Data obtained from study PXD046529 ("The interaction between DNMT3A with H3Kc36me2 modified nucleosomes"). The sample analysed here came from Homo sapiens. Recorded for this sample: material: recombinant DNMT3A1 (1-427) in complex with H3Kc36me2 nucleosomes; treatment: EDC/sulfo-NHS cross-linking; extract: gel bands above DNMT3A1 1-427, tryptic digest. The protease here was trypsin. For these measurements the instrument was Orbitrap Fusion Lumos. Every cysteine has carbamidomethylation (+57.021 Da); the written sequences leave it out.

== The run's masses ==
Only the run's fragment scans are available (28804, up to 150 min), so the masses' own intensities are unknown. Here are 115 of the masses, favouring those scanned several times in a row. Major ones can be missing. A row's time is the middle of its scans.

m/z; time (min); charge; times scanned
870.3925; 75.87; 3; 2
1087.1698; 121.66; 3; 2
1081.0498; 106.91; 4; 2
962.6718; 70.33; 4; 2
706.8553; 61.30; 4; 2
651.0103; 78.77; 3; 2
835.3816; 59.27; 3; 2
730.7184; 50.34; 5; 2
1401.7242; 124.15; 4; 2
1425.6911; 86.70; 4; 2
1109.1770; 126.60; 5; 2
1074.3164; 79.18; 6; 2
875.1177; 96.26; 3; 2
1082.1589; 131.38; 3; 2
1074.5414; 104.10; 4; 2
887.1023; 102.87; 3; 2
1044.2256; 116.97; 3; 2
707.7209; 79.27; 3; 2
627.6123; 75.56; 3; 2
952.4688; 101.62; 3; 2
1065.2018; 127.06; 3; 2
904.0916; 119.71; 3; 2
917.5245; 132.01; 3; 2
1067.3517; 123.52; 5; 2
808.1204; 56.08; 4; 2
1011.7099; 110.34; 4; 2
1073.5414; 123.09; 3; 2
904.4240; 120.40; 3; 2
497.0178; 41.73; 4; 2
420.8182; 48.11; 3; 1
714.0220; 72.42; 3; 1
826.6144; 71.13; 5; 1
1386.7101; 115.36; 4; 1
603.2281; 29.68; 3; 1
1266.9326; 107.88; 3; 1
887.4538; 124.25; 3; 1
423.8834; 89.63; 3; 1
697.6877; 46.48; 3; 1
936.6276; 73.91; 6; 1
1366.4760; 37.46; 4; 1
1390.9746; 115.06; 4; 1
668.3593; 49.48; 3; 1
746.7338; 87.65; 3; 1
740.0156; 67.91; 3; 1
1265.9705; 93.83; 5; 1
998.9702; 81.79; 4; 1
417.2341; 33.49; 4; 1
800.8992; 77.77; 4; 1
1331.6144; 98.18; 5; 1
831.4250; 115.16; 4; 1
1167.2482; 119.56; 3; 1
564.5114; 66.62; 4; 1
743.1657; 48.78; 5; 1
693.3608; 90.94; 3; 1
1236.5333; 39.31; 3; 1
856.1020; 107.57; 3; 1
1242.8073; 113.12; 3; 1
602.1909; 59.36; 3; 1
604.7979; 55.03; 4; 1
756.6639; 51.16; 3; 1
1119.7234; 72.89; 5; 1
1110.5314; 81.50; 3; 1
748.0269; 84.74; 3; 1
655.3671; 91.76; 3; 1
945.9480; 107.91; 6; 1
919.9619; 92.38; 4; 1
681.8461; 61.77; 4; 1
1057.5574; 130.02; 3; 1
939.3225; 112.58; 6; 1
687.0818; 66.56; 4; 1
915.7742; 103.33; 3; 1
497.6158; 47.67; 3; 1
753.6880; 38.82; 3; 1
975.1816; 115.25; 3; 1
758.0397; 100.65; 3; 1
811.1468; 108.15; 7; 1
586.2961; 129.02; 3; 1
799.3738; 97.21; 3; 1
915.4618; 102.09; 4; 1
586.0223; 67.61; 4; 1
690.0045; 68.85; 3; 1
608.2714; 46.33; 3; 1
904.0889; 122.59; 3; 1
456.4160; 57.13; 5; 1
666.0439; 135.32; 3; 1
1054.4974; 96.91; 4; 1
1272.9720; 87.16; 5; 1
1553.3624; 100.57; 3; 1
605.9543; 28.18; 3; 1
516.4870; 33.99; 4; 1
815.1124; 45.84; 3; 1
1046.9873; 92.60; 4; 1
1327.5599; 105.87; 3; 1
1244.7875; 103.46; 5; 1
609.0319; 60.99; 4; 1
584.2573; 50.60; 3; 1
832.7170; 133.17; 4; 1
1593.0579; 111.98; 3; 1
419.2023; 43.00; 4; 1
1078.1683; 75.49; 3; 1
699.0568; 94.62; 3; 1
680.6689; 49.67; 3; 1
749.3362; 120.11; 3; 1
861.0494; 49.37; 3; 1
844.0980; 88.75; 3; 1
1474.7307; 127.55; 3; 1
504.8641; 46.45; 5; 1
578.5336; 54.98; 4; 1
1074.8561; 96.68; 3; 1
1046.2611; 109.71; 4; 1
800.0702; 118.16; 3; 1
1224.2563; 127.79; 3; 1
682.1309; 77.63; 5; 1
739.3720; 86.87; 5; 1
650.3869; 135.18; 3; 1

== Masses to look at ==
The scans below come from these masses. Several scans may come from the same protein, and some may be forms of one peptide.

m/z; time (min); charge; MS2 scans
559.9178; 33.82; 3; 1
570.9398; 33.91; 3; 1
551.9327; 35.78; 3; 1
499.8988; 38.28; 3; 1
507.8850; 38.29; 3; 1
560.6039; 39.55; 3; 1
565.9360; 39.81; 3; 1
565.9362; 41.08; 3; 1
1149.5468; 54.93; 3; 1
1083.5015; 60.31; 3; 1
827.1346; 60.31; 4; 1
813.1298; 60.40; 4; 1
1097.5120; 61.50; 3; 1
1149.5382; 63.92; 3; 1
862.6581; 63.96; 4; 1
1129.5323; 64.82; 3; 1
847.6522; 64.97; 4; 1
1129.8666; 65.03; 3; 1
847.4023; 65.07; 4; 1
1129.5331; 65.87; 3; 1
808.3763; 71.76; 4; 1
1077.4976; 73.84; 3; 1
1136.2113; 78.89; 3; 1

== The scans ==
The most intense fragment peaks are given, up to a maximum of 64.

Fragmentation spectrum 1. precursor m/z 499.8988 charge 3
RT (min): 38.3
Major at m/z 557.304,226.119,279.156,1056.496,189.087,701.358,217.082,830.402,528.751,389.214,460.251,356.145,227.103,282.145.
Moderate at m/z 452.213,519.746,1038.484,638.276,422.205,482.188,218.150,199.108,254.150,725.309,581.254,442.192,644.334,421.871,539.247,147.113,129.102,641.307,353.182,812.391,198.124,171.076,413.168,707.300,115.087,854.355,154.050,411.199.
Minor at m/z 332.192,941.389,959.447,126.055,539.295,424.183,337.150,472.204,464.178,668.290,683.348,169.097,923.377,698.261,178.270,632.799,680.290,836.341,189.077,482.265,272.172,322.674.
Peak assignments:
  129.10 y1-H2O
  147.11 y1
  169.10 int PA
  189.09 a2
  198.12 int PQ-CO
  199.11 int EP-CO
  217.08 b2
  226.12 int PQ
  227.10 int EP
  279.16 y6^2
  322.67 y7^2
  332.19 y3
  356.15 int PEE
  389.21 y4
  411.20 int PAGGQ
  413.17 int PEEG
  424.18 b4-H2O
  442.19 b4
  452.21 int EPQP
  460.25 y5
  519.75 y11-H2O^2
  528.75 y11^2
  539.25 b5
  557.30 y6
  581.25 int PQPEE
  632.80 y13-NH3^2
  638.28 int PQPEEG
  641.31 y13^2
  644.33 y7
  668.29 b6
  683.35 y8-H2O
  701.36 y8
  812.39 y9-H2O
  830.40 y9
  836.34 b8-H2O
  854.36 b8
  923.38 b9-H2O
  941.39 b9
  959.45 y10
  1038.48 y11-H2O
  1056.50 y11
Peptide candidates:
1. SEPQPEEGSPAGGQK [0.99]
Protein: DNA (cytosine-5)-methyltransferase 3A (DNMT3A, Q9Y6K1)

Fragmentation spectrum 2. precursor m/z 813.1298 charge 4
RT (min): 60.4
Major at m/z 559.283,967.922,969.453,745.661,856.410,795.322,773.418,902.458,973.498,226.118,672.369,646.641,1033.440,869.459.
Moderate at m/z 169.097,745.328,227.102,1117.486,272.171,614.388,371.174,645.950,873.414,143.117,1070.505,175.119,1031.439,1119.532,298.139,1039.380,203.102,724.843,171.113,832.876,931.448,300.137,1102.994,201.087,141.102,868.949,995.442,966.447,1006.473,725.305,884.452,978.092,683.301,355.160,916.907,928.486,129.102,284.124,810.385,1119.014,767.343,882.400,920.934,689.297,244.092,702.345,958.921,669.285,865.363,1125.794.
Peak assignments:
  175.12 y1
  226.12 int PAG
  244.09 int GEG
  298.14 int PAE
  355.16 int EPQ
  559.28 y5
  672.37 y6
  773.42 y7
  832.88 b18^2
  884.45 y8-H2O
  902.46 y8
  916.91 b20^2
  973.50 y9
  1070.51 y23^2
  1102.99 b24^2
Peptide candidates:
1. SEPQPEEGSPAGGQKGGAPAEGEGAAETLPEASR selected as M+1 [0.90]
Protein: DNA (cytosine-5)-methyltransferase 3A (DNMT3A, Q9Y6K1)

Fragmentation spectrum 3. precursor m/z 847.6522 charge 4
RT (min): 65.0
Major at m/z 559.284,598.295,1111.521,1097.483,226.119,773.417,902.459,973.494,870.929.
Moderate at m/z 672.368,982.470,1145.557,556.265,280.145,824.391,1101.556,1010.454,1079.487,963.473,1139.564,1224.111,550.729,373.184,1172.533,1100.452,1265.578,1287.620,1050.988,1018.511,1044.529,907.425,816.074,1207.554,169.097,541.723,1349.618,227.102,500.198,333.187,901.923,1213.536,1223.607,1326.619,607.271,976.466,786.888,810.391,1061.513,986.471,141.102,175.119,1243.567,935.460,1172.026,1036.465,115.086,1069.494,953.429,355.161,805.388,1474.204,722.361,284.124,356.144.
Peak assignments:
  141.10 int PA-CO
  169.10 int PA
  175.12 y1
  226.12 int PQ
  227.10 int EP
  280.15 y5^2
  333.19 y3
  355.16 int EPQ
  356.14 int PEE
  373.18 b3
  500.20 int PEEGS
  559.28 y5
  598.30 b5
  672.37 y6
  773.42 y7
  824.39 b7
  902.46 y8
  953.43 b8
  973.49 y9
  986.47 b21^2
  1010.45 b9
  1044.53 y10
  1050.99 b22^2
  1069.49 a10
  1079.49 b23^2
  1097.48 b10
  1101.56 y11
  1172.53 b25^2
  1243.57 b27^2
  1265.58 b12
  1287.62 y13
Peptide candidates:
1. RSEPQPEEGSPAGGQ(-nh3)KGGAPAEGEGAAETLPEASR [0.35]
Protein: DNA (cytosine-5)-methyltransferase 3A (DNMT3A, Q9Y6K1), if the peptide is right

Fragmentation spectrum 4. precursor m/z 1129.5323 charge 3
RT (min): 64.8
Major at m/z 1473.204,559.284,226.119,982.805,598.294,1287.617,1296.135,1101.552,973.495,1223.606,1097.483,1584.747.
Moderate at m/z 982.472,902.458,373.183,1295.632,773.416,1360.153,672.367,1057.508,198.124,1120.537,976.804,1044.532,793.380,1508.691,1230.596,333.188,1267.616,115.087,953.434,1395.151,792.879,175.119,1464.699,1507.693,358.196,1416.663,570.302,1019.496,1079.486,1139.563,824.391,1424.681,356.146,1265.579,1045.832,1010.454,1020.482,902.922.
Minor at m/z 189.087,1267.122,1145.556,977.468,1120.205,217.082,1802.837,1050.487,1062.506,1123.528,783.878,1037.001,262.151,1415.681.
Peak assignments: no ion series assigned
Peptide candidates: unassigned

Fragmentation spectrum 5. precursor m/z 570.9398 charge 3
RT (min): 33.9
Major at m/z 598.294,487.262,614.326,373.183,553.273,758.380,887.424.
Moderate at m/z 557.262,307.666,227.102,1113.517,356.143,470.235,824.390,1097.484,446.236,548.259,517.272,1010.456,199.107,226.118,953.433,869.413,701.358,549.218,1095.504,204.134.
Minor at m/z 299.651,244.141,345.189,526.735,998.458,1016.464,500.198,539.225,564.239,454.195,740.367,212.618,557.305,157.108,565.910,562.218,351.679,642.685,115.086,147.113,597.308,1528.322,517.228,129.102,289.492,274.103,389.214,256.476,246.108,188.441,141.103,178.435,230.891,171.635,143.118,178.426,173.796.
Peak assignments: no ion series assigned
Peptide candidates: no peptide assigned

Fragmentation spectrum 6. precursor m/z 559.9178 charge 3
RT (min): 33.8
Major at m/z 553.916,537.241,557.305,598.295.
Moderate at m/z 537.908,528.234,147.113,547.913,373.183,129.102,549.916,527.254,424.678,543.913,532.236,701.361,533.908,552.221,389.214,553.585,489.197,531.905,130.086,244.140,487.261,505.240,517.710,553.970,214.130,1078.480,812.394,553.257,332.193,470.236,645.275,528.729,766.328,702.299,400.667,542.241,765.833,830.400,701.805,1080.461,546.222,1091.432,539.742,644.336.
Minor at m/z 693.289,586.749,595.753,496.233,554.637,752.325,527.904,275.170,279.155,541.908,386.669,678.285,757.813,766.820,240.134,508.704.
Against scan 1, this peptide measures about 180.06 Da heavier. Recurring here: that scan's y1, y3, y4, y6, y6^2, y7, y8 and y9.
Peak assignments:
  129.10 y1-H2O
  130.09 y1-NH3
  147.11 y1
  244.14 b2
  275.17 y2
  279.16 y6^2
  332.19 y3
  373.18 b3
  389.21 y4
  424.68 b7^2
  470.24 b4
  489.20 b8^2
  508.70 b9-H2O^2
  517.71 b9^2
  552.22 b10-H2O^2
  553.92 precursor-H2O^3
  557.31 y6
  595.75 y12-H2O^2
  598.30 b5
  644.34 y7
  645.28 b12^2
  693.29 b14-H2O^2
  701.36 y8
  702.30 b14^2
  752.33 y15-H2O^2
  757.81 b15-NH3^2
  766.33 b15^2
  812.39 y9-H2O
  830.40 y9
  1080.46 y11
Peptide candidates:
1. RSEPQPEEGSPAGGQK, carrying an aluminium ion in place of three protons (+23.958 Da) at an undetermined site [0.90]
Protein: DNA (cytosine-5)-methyltransferase 3A (DNMT3A, Q9Y6K1)

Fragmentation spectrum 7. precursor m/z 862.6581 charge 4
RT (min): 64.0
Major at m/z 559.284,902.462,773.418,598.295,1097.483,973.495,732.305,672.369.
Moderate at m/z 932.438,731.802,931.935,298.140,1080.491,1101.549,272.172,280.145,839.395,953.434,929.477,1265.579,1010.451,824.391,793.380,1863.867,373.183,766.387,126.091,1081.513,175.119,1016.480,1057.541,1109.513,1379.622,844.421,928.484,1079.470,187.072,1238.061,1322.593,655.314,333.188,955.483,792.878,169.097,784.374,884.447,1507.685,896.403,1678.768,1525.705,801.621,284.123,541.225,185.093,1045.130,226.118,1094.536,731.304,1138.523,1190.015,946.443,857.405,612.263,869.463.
Peak assignments:
  169.10 int PA
  175.12 y1
  185.09 int SP
  187.07 int EG
  226.12 int PQ
  280.15 y5^2
  298.14 int PAE
  333.19 y3
  373.18 b3
  541.23 int PAEGEG
  559.28 y5
  598.30 b5
  672.37 y6
  773.42 y7
  784.37 y25^3
  792.88 y16^2
  793.38 y16^2+i
  824.39 b7
  884.45 y8-H2O
  902.46 y8
  932.44 b19^2
  953.43 b8
  955.48 y9-H2O
  973.50 y9
  1010.45 b9
  1016.48 b21^2
  1079.47 b10-H2O
  1097.48 b10
  1101.55 y11
  1109.51 b23^2
  1238.06 b26^2
  1265.58 b12
  1322.59 b13
  1379.62 b14
  1507.69 b15
  1678.77 b16
  1863.87 b19
Peptide candidates:
1. RSEPQPEEGSPAGGQK(carb)GGAPAEGEGAAETLPEASR [0.55]
Protein: DNA (cytosine-5)-methyltransferase 3A (DNMT3A, Q9Y6K1), if the peptide is right

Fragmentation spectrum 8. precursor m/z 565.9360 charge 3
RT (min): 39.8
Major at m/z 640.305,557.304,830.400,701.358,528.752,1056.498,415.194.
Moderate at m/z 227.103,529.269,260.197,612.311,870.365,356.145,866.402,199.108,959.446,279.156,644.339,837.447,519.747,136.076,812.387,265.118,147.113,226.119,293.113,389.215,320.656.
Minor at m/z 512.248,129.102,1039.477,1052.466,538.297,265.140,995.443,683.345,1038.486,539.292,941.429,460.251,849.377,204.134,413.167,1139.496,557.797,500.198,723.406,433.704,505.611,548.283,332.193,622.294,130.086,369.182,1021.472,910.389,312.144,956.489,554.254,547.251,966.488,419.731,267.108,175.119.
Against scan 6, the neutral mass is about 18.05 Da heavier. Recurring here: scan 6's y1, y3, y4, y6, y6^2, y7, y8 and y9. Shifted by that mass, divided by the ion's charge: scan 6's b7^2 to 433.70.
Peak assignments:
  129.10 y1-H2O
  130.09 y1-NH3
  147.11 y1
  199.11 int EP-CO
  226.12 int PQ
  227.10 int EP
  279.16 y6^2
  312.14 b5-NH3^2
  320.66 b5^2
  332.19 y3
  356.15 int PEE
  369.18 b6^2
  389.22 y4
  413.17 int PEEG
  415.19 b3
  433.70 b7^2
  460.25 y5
  500.20 int PEEGS
  512.25 b4
  519.75 y11-H2O^2
  528.75 y11^2
  557.30 y6
  612.31 a5
  622.29 b5-H2O
  640.31 b5
  644.34 y7
  683.35 y8-H2O
  701.36 y8
  812.39 y9-H2O
  830.40 y9
  849.38 b7-NH3
  866.40 b7
  941.43 y10-H2O
  959.45 y10
  995.44 b8
  1038.49 y11-H2O
  1039.48 y11-NH3
  1052.47 b9
  1056.50 y11
  1139.50 b10
Peptide candidates:
1. (ac)-RSEPQPEEGSPAGGQK [0.80]
Protein: DNA (cytosine-5)-methyltransferase 3A (DNMT3A, Q9Y6K1), if the peptide is right

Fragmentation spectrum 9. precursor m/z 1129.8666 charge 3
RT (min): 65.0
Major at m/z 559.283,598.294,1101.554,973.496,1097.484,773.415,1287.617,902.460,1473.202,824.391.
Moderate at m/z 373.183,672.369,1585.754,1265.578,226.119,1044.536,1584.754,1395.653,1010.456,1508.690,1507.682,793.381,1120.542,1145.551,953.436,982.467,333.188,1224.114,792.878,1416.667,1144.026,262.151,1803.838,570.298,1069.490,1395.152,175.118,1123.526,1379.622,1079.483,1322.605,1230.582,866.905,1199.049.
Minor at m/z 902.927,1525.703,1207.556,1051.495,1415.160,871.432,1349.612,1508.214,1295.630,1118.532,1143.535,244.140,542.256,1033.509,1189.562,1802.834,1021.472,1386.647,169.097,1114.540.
Peak assignments:
  169.10 int PA
  175.12 y1
  226.12 int PQ
  244.14 b2
  262.15 y2
  333.19 y3
  373.18 b3
  542.26 y5-NH3
  559.28 y5
  570.30 a5
  598.29 b5
  672.37 y6
  773.42 y7
  792.88 y16^2
  793.38 y16^2+i
  824.39 b7
  866.91 b18^2
  902.46 y8
  953.44 b8
  973.50 y9
  982.47 a9
  1010.46 b9
  1033.51 y22^2
  1044.54 y10
  1069.49 a10
  1079.48 b23^2
  1097.48 b10
  1101.55 y11
  1144.03 b24^2
  1189.56 y26^2
  1199.05 b26-H2O^2
  1230.58 y12
  1265.58 b12
  1287.62 y13
  1322.61 b13
  1349.61 b29-H2O^2
  1379.62 b14
  1386.65 y30-H2O^2
  1395.65 y30^2
  1415.16 b30^2
  1416.67 y14
  1508.21 y32^2
  1584.75 y16
  1585.75 y16+i
  1803.84 b19
Peptide candidates:
1. RSEPQPEEGSPAGGQ(-nh3)KGGAPAEGEGAAETLPEASR [0.45]
Protein: DNA (cytosine-5)-methyltransferase 3A (DNMT3A, Q9Y6K1), if the peptide is right

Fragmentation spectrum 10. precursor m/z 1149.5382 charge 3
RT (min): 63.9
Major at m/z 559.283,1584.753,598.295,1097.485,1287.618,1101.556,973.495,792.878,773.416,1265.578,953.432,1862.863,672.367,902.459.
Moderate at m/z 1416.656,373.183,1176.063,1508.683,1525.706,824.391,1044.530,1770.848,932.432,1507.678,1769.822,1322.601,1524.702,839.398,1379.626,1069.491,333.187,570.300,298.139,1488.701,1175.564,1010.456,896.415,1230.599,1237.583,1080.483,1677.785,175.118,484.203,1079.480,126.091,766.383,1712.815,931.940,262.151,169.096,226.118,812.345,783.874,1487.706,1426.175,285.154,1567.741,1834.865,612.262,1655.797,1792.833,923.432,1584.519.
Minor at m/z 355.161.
Peak assignments:
  126.09 immonium K(ac)-NH3
  169.10 int PA
  175.12 y1
  226.12 int PQ
  262.15 y2
  285.15 int K(ac)GG
  298.14 int PAE
  333.19 y3
  355.16 int EPQ
  373.18 b3
  484.20 int QPEE
  559.28 y5
  570.30 a5
  598.30 b5
  672.37 y6
  773.42 y7
  783.87 y16-H2O^2
  792.88 y16^2
  824.39 b7
  839.40 b16^2
  896.42 b18^2
  902.46 y8
  923.43 b19-NH3^2
  931.94 b19^2
  953.43 b8
  973.50 y9
  1010.46 b9
  1044.53 y10
  1069.49 a10
  1079.48 b10-H2O
  1080.48 b10-H2O+i
  1097.49 b10
  1101.56 y11
  1175.56 y25^2
  1176.06 y25^2+i
  1230.60 y12
  1237.58 a12
  1265.58 b12
  1287.62 y13
  1322.60 b13
  1379.63 b14
  1416.66 y14
  1487.71 y15
  1488.70 y15+i
  1507.68 b15
  1508.68 b15+i
  1567.74 y16-NH3
  1584.75 y16
  1655.80 y17
  1677.79 b16
  1712.82 y18
  1769.82 y19
  1834.87 a19
  1862.86 b19
Peptide candidates:
1. RSEPQPEEGSPAGGQK(ac)GGAPAEGEGAAETLPEASR [0.90]
Protein: DNA (cytosine-5)-methyltransferase 3A (DNMT3A, Q9Y6K1)

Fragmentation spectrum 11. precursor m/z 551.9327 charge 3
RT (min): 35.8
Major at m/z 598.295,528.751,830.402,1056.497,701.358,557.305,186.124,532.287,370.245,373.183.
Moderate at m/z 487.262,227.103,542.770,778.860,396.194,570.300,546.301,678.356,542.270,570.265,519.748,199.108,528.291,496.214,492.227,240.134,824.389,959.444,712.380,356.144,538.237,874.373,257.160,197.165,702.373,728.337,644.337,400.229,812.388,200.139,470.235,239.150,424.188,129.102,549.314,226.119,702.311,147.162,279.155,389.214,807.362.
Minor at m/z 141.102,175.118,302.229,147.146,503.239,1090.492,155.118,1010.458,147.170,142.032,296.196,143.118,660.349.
Against scan 6, the neutral mass is about 23.96 Da lighter. Shared peaks include that scan's b4, b5, y4, y6, y6^2, y7, y8 and y9. Moved by the same mass: scan 6's y11 to 1056.50.
Peak assignments:
  129.10 y1-H2O
  199.11 int EP-CO
  226.12 int PQ
  227.10 int EP
  257.16 y2-H2O
  279.16 y6^2
  356.14 int PEE
  373.18 b3
  389.21 y4
  470.24 b4
  519.75 y11-H2O^2
  528.75 y11^2
  557.31 y6
  570.30 a5
  598.30 b5
  644.34 y7
  701.36 y8
  807.36 b7-NH3
  812.39 y9-H2O
  824.39 b7
  830.40 y9
  959.44 y10
  1010.46 b9
  1056.50 y11
Peptide candidates:
1. RSEPQPEEGSPAGGQK [0.99]
Protein: DNA (cytosine-5)-methyltransferase 3A (DNMT3A, Q9Y6K1)

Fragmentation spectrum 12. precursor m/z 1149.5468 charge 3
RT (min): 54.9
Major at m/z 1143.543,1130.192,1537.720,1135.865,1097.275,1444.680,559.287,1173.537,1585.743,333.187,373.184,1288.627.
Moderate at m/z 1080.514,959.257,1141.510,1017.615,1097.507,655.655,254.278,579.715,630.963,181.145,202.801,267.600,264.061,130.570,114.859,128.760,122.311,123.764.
Peak assignments:
  333.19 y3
  373.18 b3
  559.29 y5
  1080.51 b22^2
  1097.51 b10
  1143.54 precursor-H2O^3
  1173.54 b24^2
  1444.68 b30^2
  1537.72 y32^2
Peptide candidates:
1. RSEPQPEEGSPAGGQK(me3)GGAPAEGEGAAETLPEASR [0.30]
Protein: DNA (cytosine-5)-methyltransferase 3A (DNMT3A, Q9Y6K1), if the peptide is right

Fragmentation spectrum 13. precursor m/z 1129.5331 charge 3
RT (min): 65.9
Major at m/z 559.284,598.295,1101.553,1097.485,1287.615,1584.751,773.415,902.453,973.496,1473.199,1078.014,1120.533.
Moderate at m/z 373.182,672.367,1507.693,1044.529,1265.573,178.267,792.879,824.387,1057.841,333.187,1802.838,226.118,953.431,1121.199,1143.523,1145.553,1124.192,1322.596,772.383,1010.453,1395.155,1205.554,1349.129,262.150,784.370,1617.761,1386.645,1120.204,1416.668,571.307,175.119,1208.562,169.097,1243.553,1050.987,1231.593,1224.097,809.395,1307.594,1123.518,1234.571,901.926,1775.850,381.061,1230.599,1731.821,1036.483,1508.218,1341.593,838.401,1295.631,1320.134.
Peak assignments: no ion series assigned
Peptide candidates: none found

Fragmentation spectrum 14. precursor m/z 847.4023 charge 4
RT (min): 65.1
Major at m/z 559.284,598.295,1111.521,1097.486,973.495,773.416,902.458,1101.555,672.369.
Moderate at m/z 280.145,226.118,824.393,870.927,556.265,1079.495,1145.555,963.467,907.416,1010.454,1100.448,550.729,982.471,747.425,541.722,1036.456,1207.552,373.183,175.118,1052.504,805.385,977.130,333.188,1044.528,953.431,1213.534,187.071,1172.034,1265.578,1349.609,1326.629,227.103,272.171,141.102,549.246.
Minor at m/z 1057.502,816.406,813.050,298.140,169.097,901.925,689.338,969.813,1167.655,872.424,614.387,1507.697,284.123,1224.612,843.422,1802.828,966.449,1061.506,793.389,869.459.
Peak assignments:
  141.10 int PA-CO
  169.10 int PA
  175.12 y1
  187.07 int EG
  226.12 int PQ
  227.10 int EP
  280.15 y5^2
  298.14 int PEA
  333.19 y3
  373.18 b3
  549.25 b10^2
  559.28 y5
  598.30 b5
  672.37 y6
  773.42 y7
  824.39 b7
  901.93 b19-H2O^2
  902.46 y8
  953.43 b8
  973.50 y9
  1010.45 b9
  1044.53 y10
  1052.50 y23-H2O^2
  1061.51 y23^2
  1097.49 b10
  1101.56 y11
  1145.56 y25^2
  1172.03 b25^2
  1207.55 b26^2
  1265.58 b12
  1349.61 b29-NH3^2
  1802.83 b19-H2O
Peptide candidates:
1. RSEPQPEEGSPAGGQKGGAPAE(-h2o)GEGAAETLPEASR [0.20]
2. RSEPQPEEGSPAGGQKGGAPAEGE(-h2o)GAAETLPEASR [0.15]
Positional isomers that this scan does not fully resolve.
Protein: DNA (cytosine-5)-methyltransferase 3A (DNMT3A, Q9Y6K1), if the peptide is right

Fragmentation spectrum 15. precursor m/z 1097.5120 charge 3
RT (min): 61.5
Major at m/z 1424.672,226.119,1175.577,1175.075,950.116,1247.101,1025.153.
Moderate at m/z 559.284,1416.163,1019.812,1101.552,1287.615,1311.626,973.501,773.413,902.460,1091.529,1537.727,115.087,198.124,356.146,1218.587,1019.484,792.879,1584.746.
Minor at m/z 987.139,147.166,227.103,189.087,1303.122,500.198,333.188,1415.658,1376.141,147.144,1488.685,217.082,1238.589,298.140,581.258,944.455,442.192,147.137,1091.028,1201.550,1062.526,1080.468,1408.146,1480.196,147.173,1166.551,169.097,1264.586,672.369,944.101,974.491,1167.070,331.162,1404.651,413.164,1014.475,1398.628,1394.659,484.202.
Peak assignments: no ion series assigned
Peptide candidates: unassigned

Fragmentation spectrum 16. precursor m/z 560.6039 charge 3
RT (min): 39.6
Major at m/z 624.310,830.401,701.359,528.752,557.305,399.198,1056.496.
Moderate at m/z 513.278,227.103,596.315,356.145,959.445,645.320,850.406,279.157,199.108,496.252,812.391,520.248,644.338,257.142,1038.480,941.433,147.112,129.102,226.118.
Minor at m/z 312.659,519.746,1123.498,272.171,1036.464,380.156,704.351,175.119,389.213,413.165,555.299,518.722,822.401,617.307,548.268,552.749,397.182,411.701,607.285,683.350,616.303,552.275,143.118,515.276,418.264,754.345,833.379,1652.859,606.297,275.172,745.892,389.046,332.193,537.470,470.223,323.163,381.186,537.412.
Relative to scan 11, this peptide measures about 26.01 Da heavier. Recurring here: that scan's y6, y6^2, y7, y8, y9, y10, y11 and y11^2. Shifted by that mass: scan 11's b3 to 399.20, b4 to 496.25, b5 to 624.31, b7 to 850.41, b9 to 1036.46.
Peak assignments:
  129.10 y1-H2O
  147.11 y1
  199.11 int EP-CO
  226.12 int PQ
  227.10 int EP
  275.17 y2
  279.16 y6^2
  312.66 b5^2
  332.19 y3
  356.15 int PEE
  381.19 b3-H2O
  389.21 y4
  399.20 b3
  413.17 int PEEG
  496.25 b4
  519.75 y11-H2O^2
  528.75 y11^2
  557.31 y6
  596.32 a5
  606.30 b5-H2O
  607.29 b5-NH3
  624.31 b5
  644.34 y7
  683.35 y8-H2O
  701.36 y8
  812.39 y9-H2O
  830.40 y9
  833.38 b7-NH3
  850.41 b7
  941.43 y10-H2O
  959.45 y10
  1036.46 b9
  1038.48 y11-H2O
  1056.50 y11
  1123.50 b10
Peptide candidates:
1. (+26)-RSEPQPEEGSPAGGQK [0.85]
Protein: DNA (cytosine-5)-methyltransferase 3A (DNMT3A, Q9Y6K1)

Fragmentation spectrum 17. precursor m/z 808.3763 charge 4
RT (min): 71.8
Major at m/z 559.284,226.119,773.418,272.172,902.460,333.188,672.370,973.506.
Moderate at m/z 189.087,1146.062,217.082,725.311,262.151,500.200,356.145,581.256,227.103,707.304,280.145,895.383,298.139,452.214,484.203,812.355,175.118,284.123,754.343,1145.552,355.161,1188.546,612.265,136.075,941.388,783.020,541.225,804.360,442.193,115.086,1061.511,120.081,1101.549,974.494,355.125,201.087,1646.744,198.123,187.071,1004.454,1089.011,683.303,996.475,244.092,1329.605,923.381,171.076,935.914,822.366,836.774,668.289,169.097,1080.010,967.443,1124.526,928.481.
Peak assignments:
  169.10 int PA
  175.12 y1
  187.07 int EG
  189.09 a2
  198.12 int PQ-CO
  201.09 int AE
  217.08 b2
  226.12 int PQ
  227.10 int EP
  244.09 int GEG
  262.15 y2
  280.15 y5^2
  298.14 int PEA
  333.19 y3
  355.13 int E(-h2o)GEG
  355.16 int EPQ
  356.15 int PEE
  442.19 b4
  452.21 int EPQP
  484.20 int QPEE
  500.20 int PEEGS
  559.28 y5
  581.26 int PQPEE
  668.29 b6
  672.37 y6
  773.42 y7
  902.46 y8
  923.38 b9-H2O
  941.39 b9
  973.51 y9
  1061.51 y23^2
  1101.55 y11
  1145.55 y25^2
  1146.06 y25^2+i
  1646.74 b18-H2O
Peptide candidates:
1. SEPQPEEGSPAGGQKGGAPAE(-h2o)GEGAAETLPEASR [0.15]
2. SEPQPEEGSPAGGQKGGAPAEGE(-h2o)GAAETLPEASR [0.15]
Positional isomers that this scan does not fully resolve.
Protein: DNA (cytosine-5)-methyltransferase 3A (DNMT3A, Q9Y6K1), if the peptide is right

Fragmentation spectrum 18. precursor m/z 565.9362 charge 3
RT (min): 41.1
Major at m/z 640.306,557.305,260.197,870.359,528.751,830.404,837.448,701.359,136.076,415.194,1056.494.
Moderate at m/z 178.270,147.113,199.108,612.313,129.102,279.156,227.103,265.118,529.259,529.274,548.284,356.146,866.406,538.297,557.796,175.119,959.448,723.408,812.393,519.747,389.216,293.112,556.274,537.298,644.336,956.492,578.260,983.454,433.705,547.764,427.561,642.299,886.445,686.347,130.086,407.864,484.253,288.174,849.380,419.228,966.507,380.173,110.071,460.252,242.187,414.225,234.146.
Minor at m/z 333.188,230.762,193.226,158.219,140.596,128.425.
Relative to scan 11, the neutral mass is about 42.01 Da heavier. Recurring here: that scan's y6, y6^2, y7, y8, y9, y10, y11 and y11^2. Shifted by that mass: scan 11's b3 to 415.19, b5 to 640.31, b7 to 866.41.
Peak assignments:
  129.10 y1-H2O
  130.09 y1-NH3
  147.11 y1
  199.11 int EP-CO
  227.10 int EP
  279.16 y6^2
  356.15 int PEE
  389.22 y4
  415.19 b3
  433.71 b7^2
  460.25 y5
  519.75 y11-H2O^2
  528.75 y11^2
  557.31 y6
  612.31 a5
  640.31 b5
  644.34 y7
  701.36 y8
  812.39 y9-H2O
  830.40 y9
  849.38 b7-NH3
  866.41 b7
  959.45 y10
  1056.49 y11
Peptide candidates:
1. (ac)-RSEPQPEEGSPAGGQK [0.70]
Protein: DNA (cytosine-5)-methyltransferase 3A (DNMT3A, Q9Y6K1), if the peptide is right

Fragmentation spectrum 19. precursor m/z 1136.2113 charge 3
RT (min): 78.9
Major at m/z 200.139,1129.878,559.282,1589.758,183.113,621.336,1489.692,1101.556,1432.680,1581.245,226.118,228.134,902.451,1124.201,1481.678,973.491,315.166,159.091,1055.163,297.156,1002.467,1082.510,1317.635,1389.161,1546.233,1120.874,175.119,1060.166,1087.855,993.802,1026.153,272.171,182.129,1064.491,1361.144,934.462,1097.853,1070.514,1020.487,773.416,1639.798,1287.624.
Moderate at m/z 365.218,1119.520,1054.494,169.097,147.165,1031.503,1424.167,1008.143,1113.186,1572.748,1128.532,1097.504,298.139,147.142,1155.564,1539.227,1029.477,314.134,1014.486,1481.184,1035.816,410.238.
Peak assignments:
  175.12 y1
  226.12 int PAG
  297.16 int GAPA
  298.14 int PAE
  314.13 int SEP
  559.28 y5
  773.42 y7
  902.45 y8
  973.49 y9
  1054.49 y33^3
  1070.51 y23^2
  1097.50 b10
  1101.56 y11
  1129.88 precursor-NH3^3
  1287.62 y13
  1489.69 b15-H2O
  1572.75 y33-NH3^2
  1581.25 y33^2
Peptide candidates:
1. RSEPQPEEGSPAGGQKGGAPAEGEGAAETLPEASR selected as M+2 [0.90]
Protein: DNA (cytosine-5)-methyltransferase 3A (DNMT3A, Q9Y6K1)

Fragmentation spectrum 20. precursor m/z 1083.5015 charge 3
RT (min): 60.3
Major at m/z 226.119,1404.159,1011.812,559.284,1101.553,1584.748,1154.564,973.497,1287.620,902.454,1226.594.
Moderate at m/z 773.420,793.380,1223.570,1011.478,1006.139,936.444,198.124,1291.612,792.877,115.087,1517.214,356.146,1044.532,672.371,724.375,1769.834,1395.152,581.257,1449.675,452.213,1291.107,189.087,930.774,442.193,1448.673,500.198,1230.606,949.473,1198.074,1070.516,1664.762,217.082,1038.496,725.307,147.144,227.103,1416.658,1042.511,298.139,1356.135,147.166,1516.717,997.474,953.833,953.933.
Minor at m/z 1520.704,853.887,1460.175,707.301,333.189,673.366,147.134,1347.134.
Relative to scan 1, the neutral mass is about 1750.81 Da heavier. Shared peaks include scan 1's b2 and b4. Shifted by that mass, divided by the ion's charge: that scan's y6^2 to 1154.56 (y25^2 here), y7^2 to 1198.07 (y26^2 here), y11^2 to 1404.16 (y30^2 here), y13^2 to 1516.72 (y32^2 here).
Peak assignments:
  189.09 a2
  198.12 int PQ-CO
  217.08 b2
  226.12 int PQ
  227.10 int EP
  298.14 int PAE
  333.19 y3
  356.15 int PEE
  442.19 b4
  452.21 int EPQP
  500.20 int PEEGS
  559.28 y5
  581.26 int PQPEE
  672.37 y6
  773.42 y7
  792.88 y16^2
  793.38 y16^2+i
  902.45 y8
  949.47 y20^2
  973.50 y9
  1011.48 y32^3
  1011.81 y32^3+i
  1044.53 y10
  1070.52 y23^2
  1101.55 y11
  1154.56 y25^2
  1198.07 y26^2
  1226.59 y27^2
  1230.61 y12
  1287.62 y13
  1291.11 y28^2
  1291.61 y28^2+i
  1347.13 y29-NH3^2
  1395.15 y30-H2O^2
  1404.16 y30^2
  1416.66 y14
  1449.68 b31-H2O^2
  1516.72 y32^2
  1517.21 y32^2+i
  1584.75 y16
  1664.76 b18
  1769.83 y19
Peptide candidates:
1. SEPQPEEGSPAGGQKGGAPAEGEGAAETLPEASR [0.99]
Protein: DNA (cytosine-5)-methyltransferase 3A (DNMT3A, Q9Y6K1)

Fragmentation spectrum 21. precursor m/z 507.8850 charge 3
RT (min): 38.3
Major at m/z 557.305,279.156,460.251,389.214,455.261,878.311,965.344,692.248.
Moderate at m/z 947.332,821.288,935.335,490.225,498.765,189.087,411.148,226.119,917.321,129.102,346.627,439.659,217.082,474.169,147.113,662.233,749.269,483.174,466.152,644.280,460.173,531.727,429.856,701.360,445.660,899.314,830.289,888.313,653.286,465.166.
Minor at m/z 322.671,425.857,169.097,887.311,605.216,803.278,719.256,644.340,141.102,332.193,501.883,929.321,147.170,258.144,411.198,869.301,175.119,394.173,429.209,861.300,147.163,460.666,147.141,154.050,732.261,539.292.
Relative to scan 1, this peptide measures about 23.96 Da heavier. Recurring here: that scan's y3, y4, y5, y6, y6^2, y7, y7^2 and y8. Moved by the same mass, divided by the ion's charge: scan 1's b6 to 692.25, b8 to 878.31, b9 to 965.34, y13^2 to 653.29.
Peak assignments:
  129.10 y1-H2O
  141.10 int PA-CO
  147.11 y1
  169.10 int PA
  189.09 a2
  217.08 b2
  226.12 int PQ
  258.14 y2-NH3
  279.16 y6^2
  322.67 y7^2
  332.19 y3
  389.21 y4
  411.20 int PAGGQ
  460.25 y5
  501.88 precursor-H2O^3
  531.73 y11-H2O^2
  557.31 y6
  605.22 int PQPE(al)E
  644.28 y13-H2O^2
  644.34 y7
  653.29 y13^2
  662.23 int PQPE(al)EG
  692.25 b6
  701.36 y8
  803.28 b7-H2O
  821.29 b7
  878.31 b8
  947.33 b9-H2O
  965.34 b9
Peptide candidates:
1. SEPQPEEGSPAGGQK, carrying an aluminium ion in place of three protons (+23.958 Da) at an undetermined site [0.90]
Protein: DNA (cytosine-5)-methyltransferase 3A (DNMT3A, Q9Y6K1)

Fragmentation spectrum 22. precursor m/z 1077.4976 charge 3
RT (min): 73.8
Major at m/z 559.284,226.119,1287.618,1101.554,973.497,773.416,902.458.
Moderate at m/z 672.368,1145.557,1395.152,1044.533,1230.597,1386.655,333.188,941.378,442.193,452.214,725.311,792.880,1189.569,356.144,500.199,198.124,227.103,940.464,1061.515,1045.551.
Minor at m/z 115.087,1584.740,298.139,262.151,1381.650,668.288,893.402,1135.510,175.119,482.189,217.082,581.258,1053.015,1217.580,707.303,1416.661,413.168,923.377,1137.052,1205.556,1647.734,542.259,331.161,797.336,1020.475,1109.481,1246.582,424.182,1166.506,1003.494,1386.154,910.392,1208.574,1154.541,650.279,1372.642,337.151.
Peak assignments: no ion series assigned
Peptide candidates: unknown

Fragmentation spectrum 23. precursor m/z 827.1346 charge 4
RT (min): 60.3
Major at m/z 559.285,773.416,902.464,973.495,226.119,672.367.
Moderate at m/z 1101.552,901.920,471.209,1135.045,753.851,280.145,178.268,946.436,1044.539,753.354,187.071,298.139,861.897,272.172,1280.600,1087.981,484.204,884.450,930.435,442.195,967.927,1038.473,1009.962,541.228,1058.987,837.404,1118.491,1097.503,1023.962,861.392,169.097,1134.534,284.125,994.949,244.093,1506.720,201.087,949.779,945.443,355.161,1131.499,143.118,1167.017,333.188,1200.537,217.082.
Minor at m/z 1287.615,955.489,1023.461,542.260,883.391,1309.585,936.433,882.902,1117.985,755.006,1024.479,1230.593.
Peak assignments: no ion series assigned
Peptide candidates: no reliable match

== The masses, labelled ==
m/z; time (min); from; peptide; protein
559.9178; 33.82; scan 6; RSEPQPEEGSPAGGQK, carrying an aluminium ion in place of three protons (+23.958 Da) at an undetermined site; DNMT3A
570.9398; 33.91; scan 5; unknown; -
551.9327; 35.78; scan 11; RSEPQPEEGSPAGGQK; DNMT3A
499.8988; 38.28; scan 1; SEPQPEEGSPAGGQK; DNMT3A
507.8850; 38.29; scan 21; SEPQPEEGSPAGGQK plus an aluminium ion in place of three protons (+23.958 Da), site not determined; DNMT3A
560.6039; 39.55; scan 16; (+26)-RSEPQPEEGSPAGGQK; DNMT3A
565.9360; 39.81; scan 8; (ac)-RSEPQPEEGSPAGGQK (uncertain); DNMT3A, if the peptide is right
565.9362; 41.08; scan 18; (ac)-RSEPQPEEGSPAGGQK (uncertain); DNMT3A, if the peptide is right
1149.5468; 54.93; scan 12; RSEPQPEEGSPAGGQK(me3)GGAPAEGEGAAETLPEASR (only a guess); DNMT3A, if the peptide is right
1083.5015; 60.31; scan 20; SEPQPEEGSPAGGQKGGAPAEGEGAAETLPEASR; DNMT3A
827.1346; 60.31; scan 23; unknown; -
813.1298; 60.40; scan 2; SEPQPEEGSPAGGQKGGAPAEGEGAAETLPEASR selected as M+1; DNMT3A
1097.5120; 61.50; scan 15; unknown; -
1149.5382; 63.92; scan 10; RSEPQPEEGSPAGGQK(ac)GGAPAEGEGAAETLPEASR; DNMT3A
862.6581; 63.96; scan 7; RSEPQPEEGSPAGGQK(carb)GGAPAEGEGAAETLPEASR (uncertain); DNMT3A, if the peptide is right
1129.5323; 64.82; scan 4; unknown; -
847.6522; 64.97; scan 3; RSEPQPEEGSPAGGQ(-nh3)KGGAPAEGEGAAETLPEASR (only a guess); DNMT3A, if the peptide is right
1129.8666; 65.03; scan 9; RSEPQPEEGSPAGGQ(-nh3)KGGAPAEGEGAAETLPEASR (only a guess); DNMT3A, if the peptide is right
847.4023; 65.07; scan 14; RSEPQPEEGSPAGGQKGGAPAE(-h2o)GEGAAETLPEASR (only a guess); DNMT3A, if the peptide is right
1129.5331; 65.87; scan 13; unknown; -
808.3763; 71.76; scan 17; SEPQPEEGSPAGGQKGGAPAE(-h2o)GEGAAETLPEASR (only a guess); DNMT3A, if the peptide is right
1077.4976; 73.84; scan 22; unknown; -
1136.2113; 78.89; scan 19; RSEPQPEEGSPAGGQKGGAPAEGEGAAETLPEASR selected as M+2; DNMT3A

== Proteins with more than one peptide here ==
- Scans 1, 2, 6, 10, 11, 16, 19, 20 and 21: 4 peptides of DNA (cytosine-5)-methyltransferase 3A (DNMT3A, Q9Y6K1). These scans cover residues 96-130 of its 912 residues. Scans 3, 7, 8, 9, 12, 14, 17 and 18 may belong here too.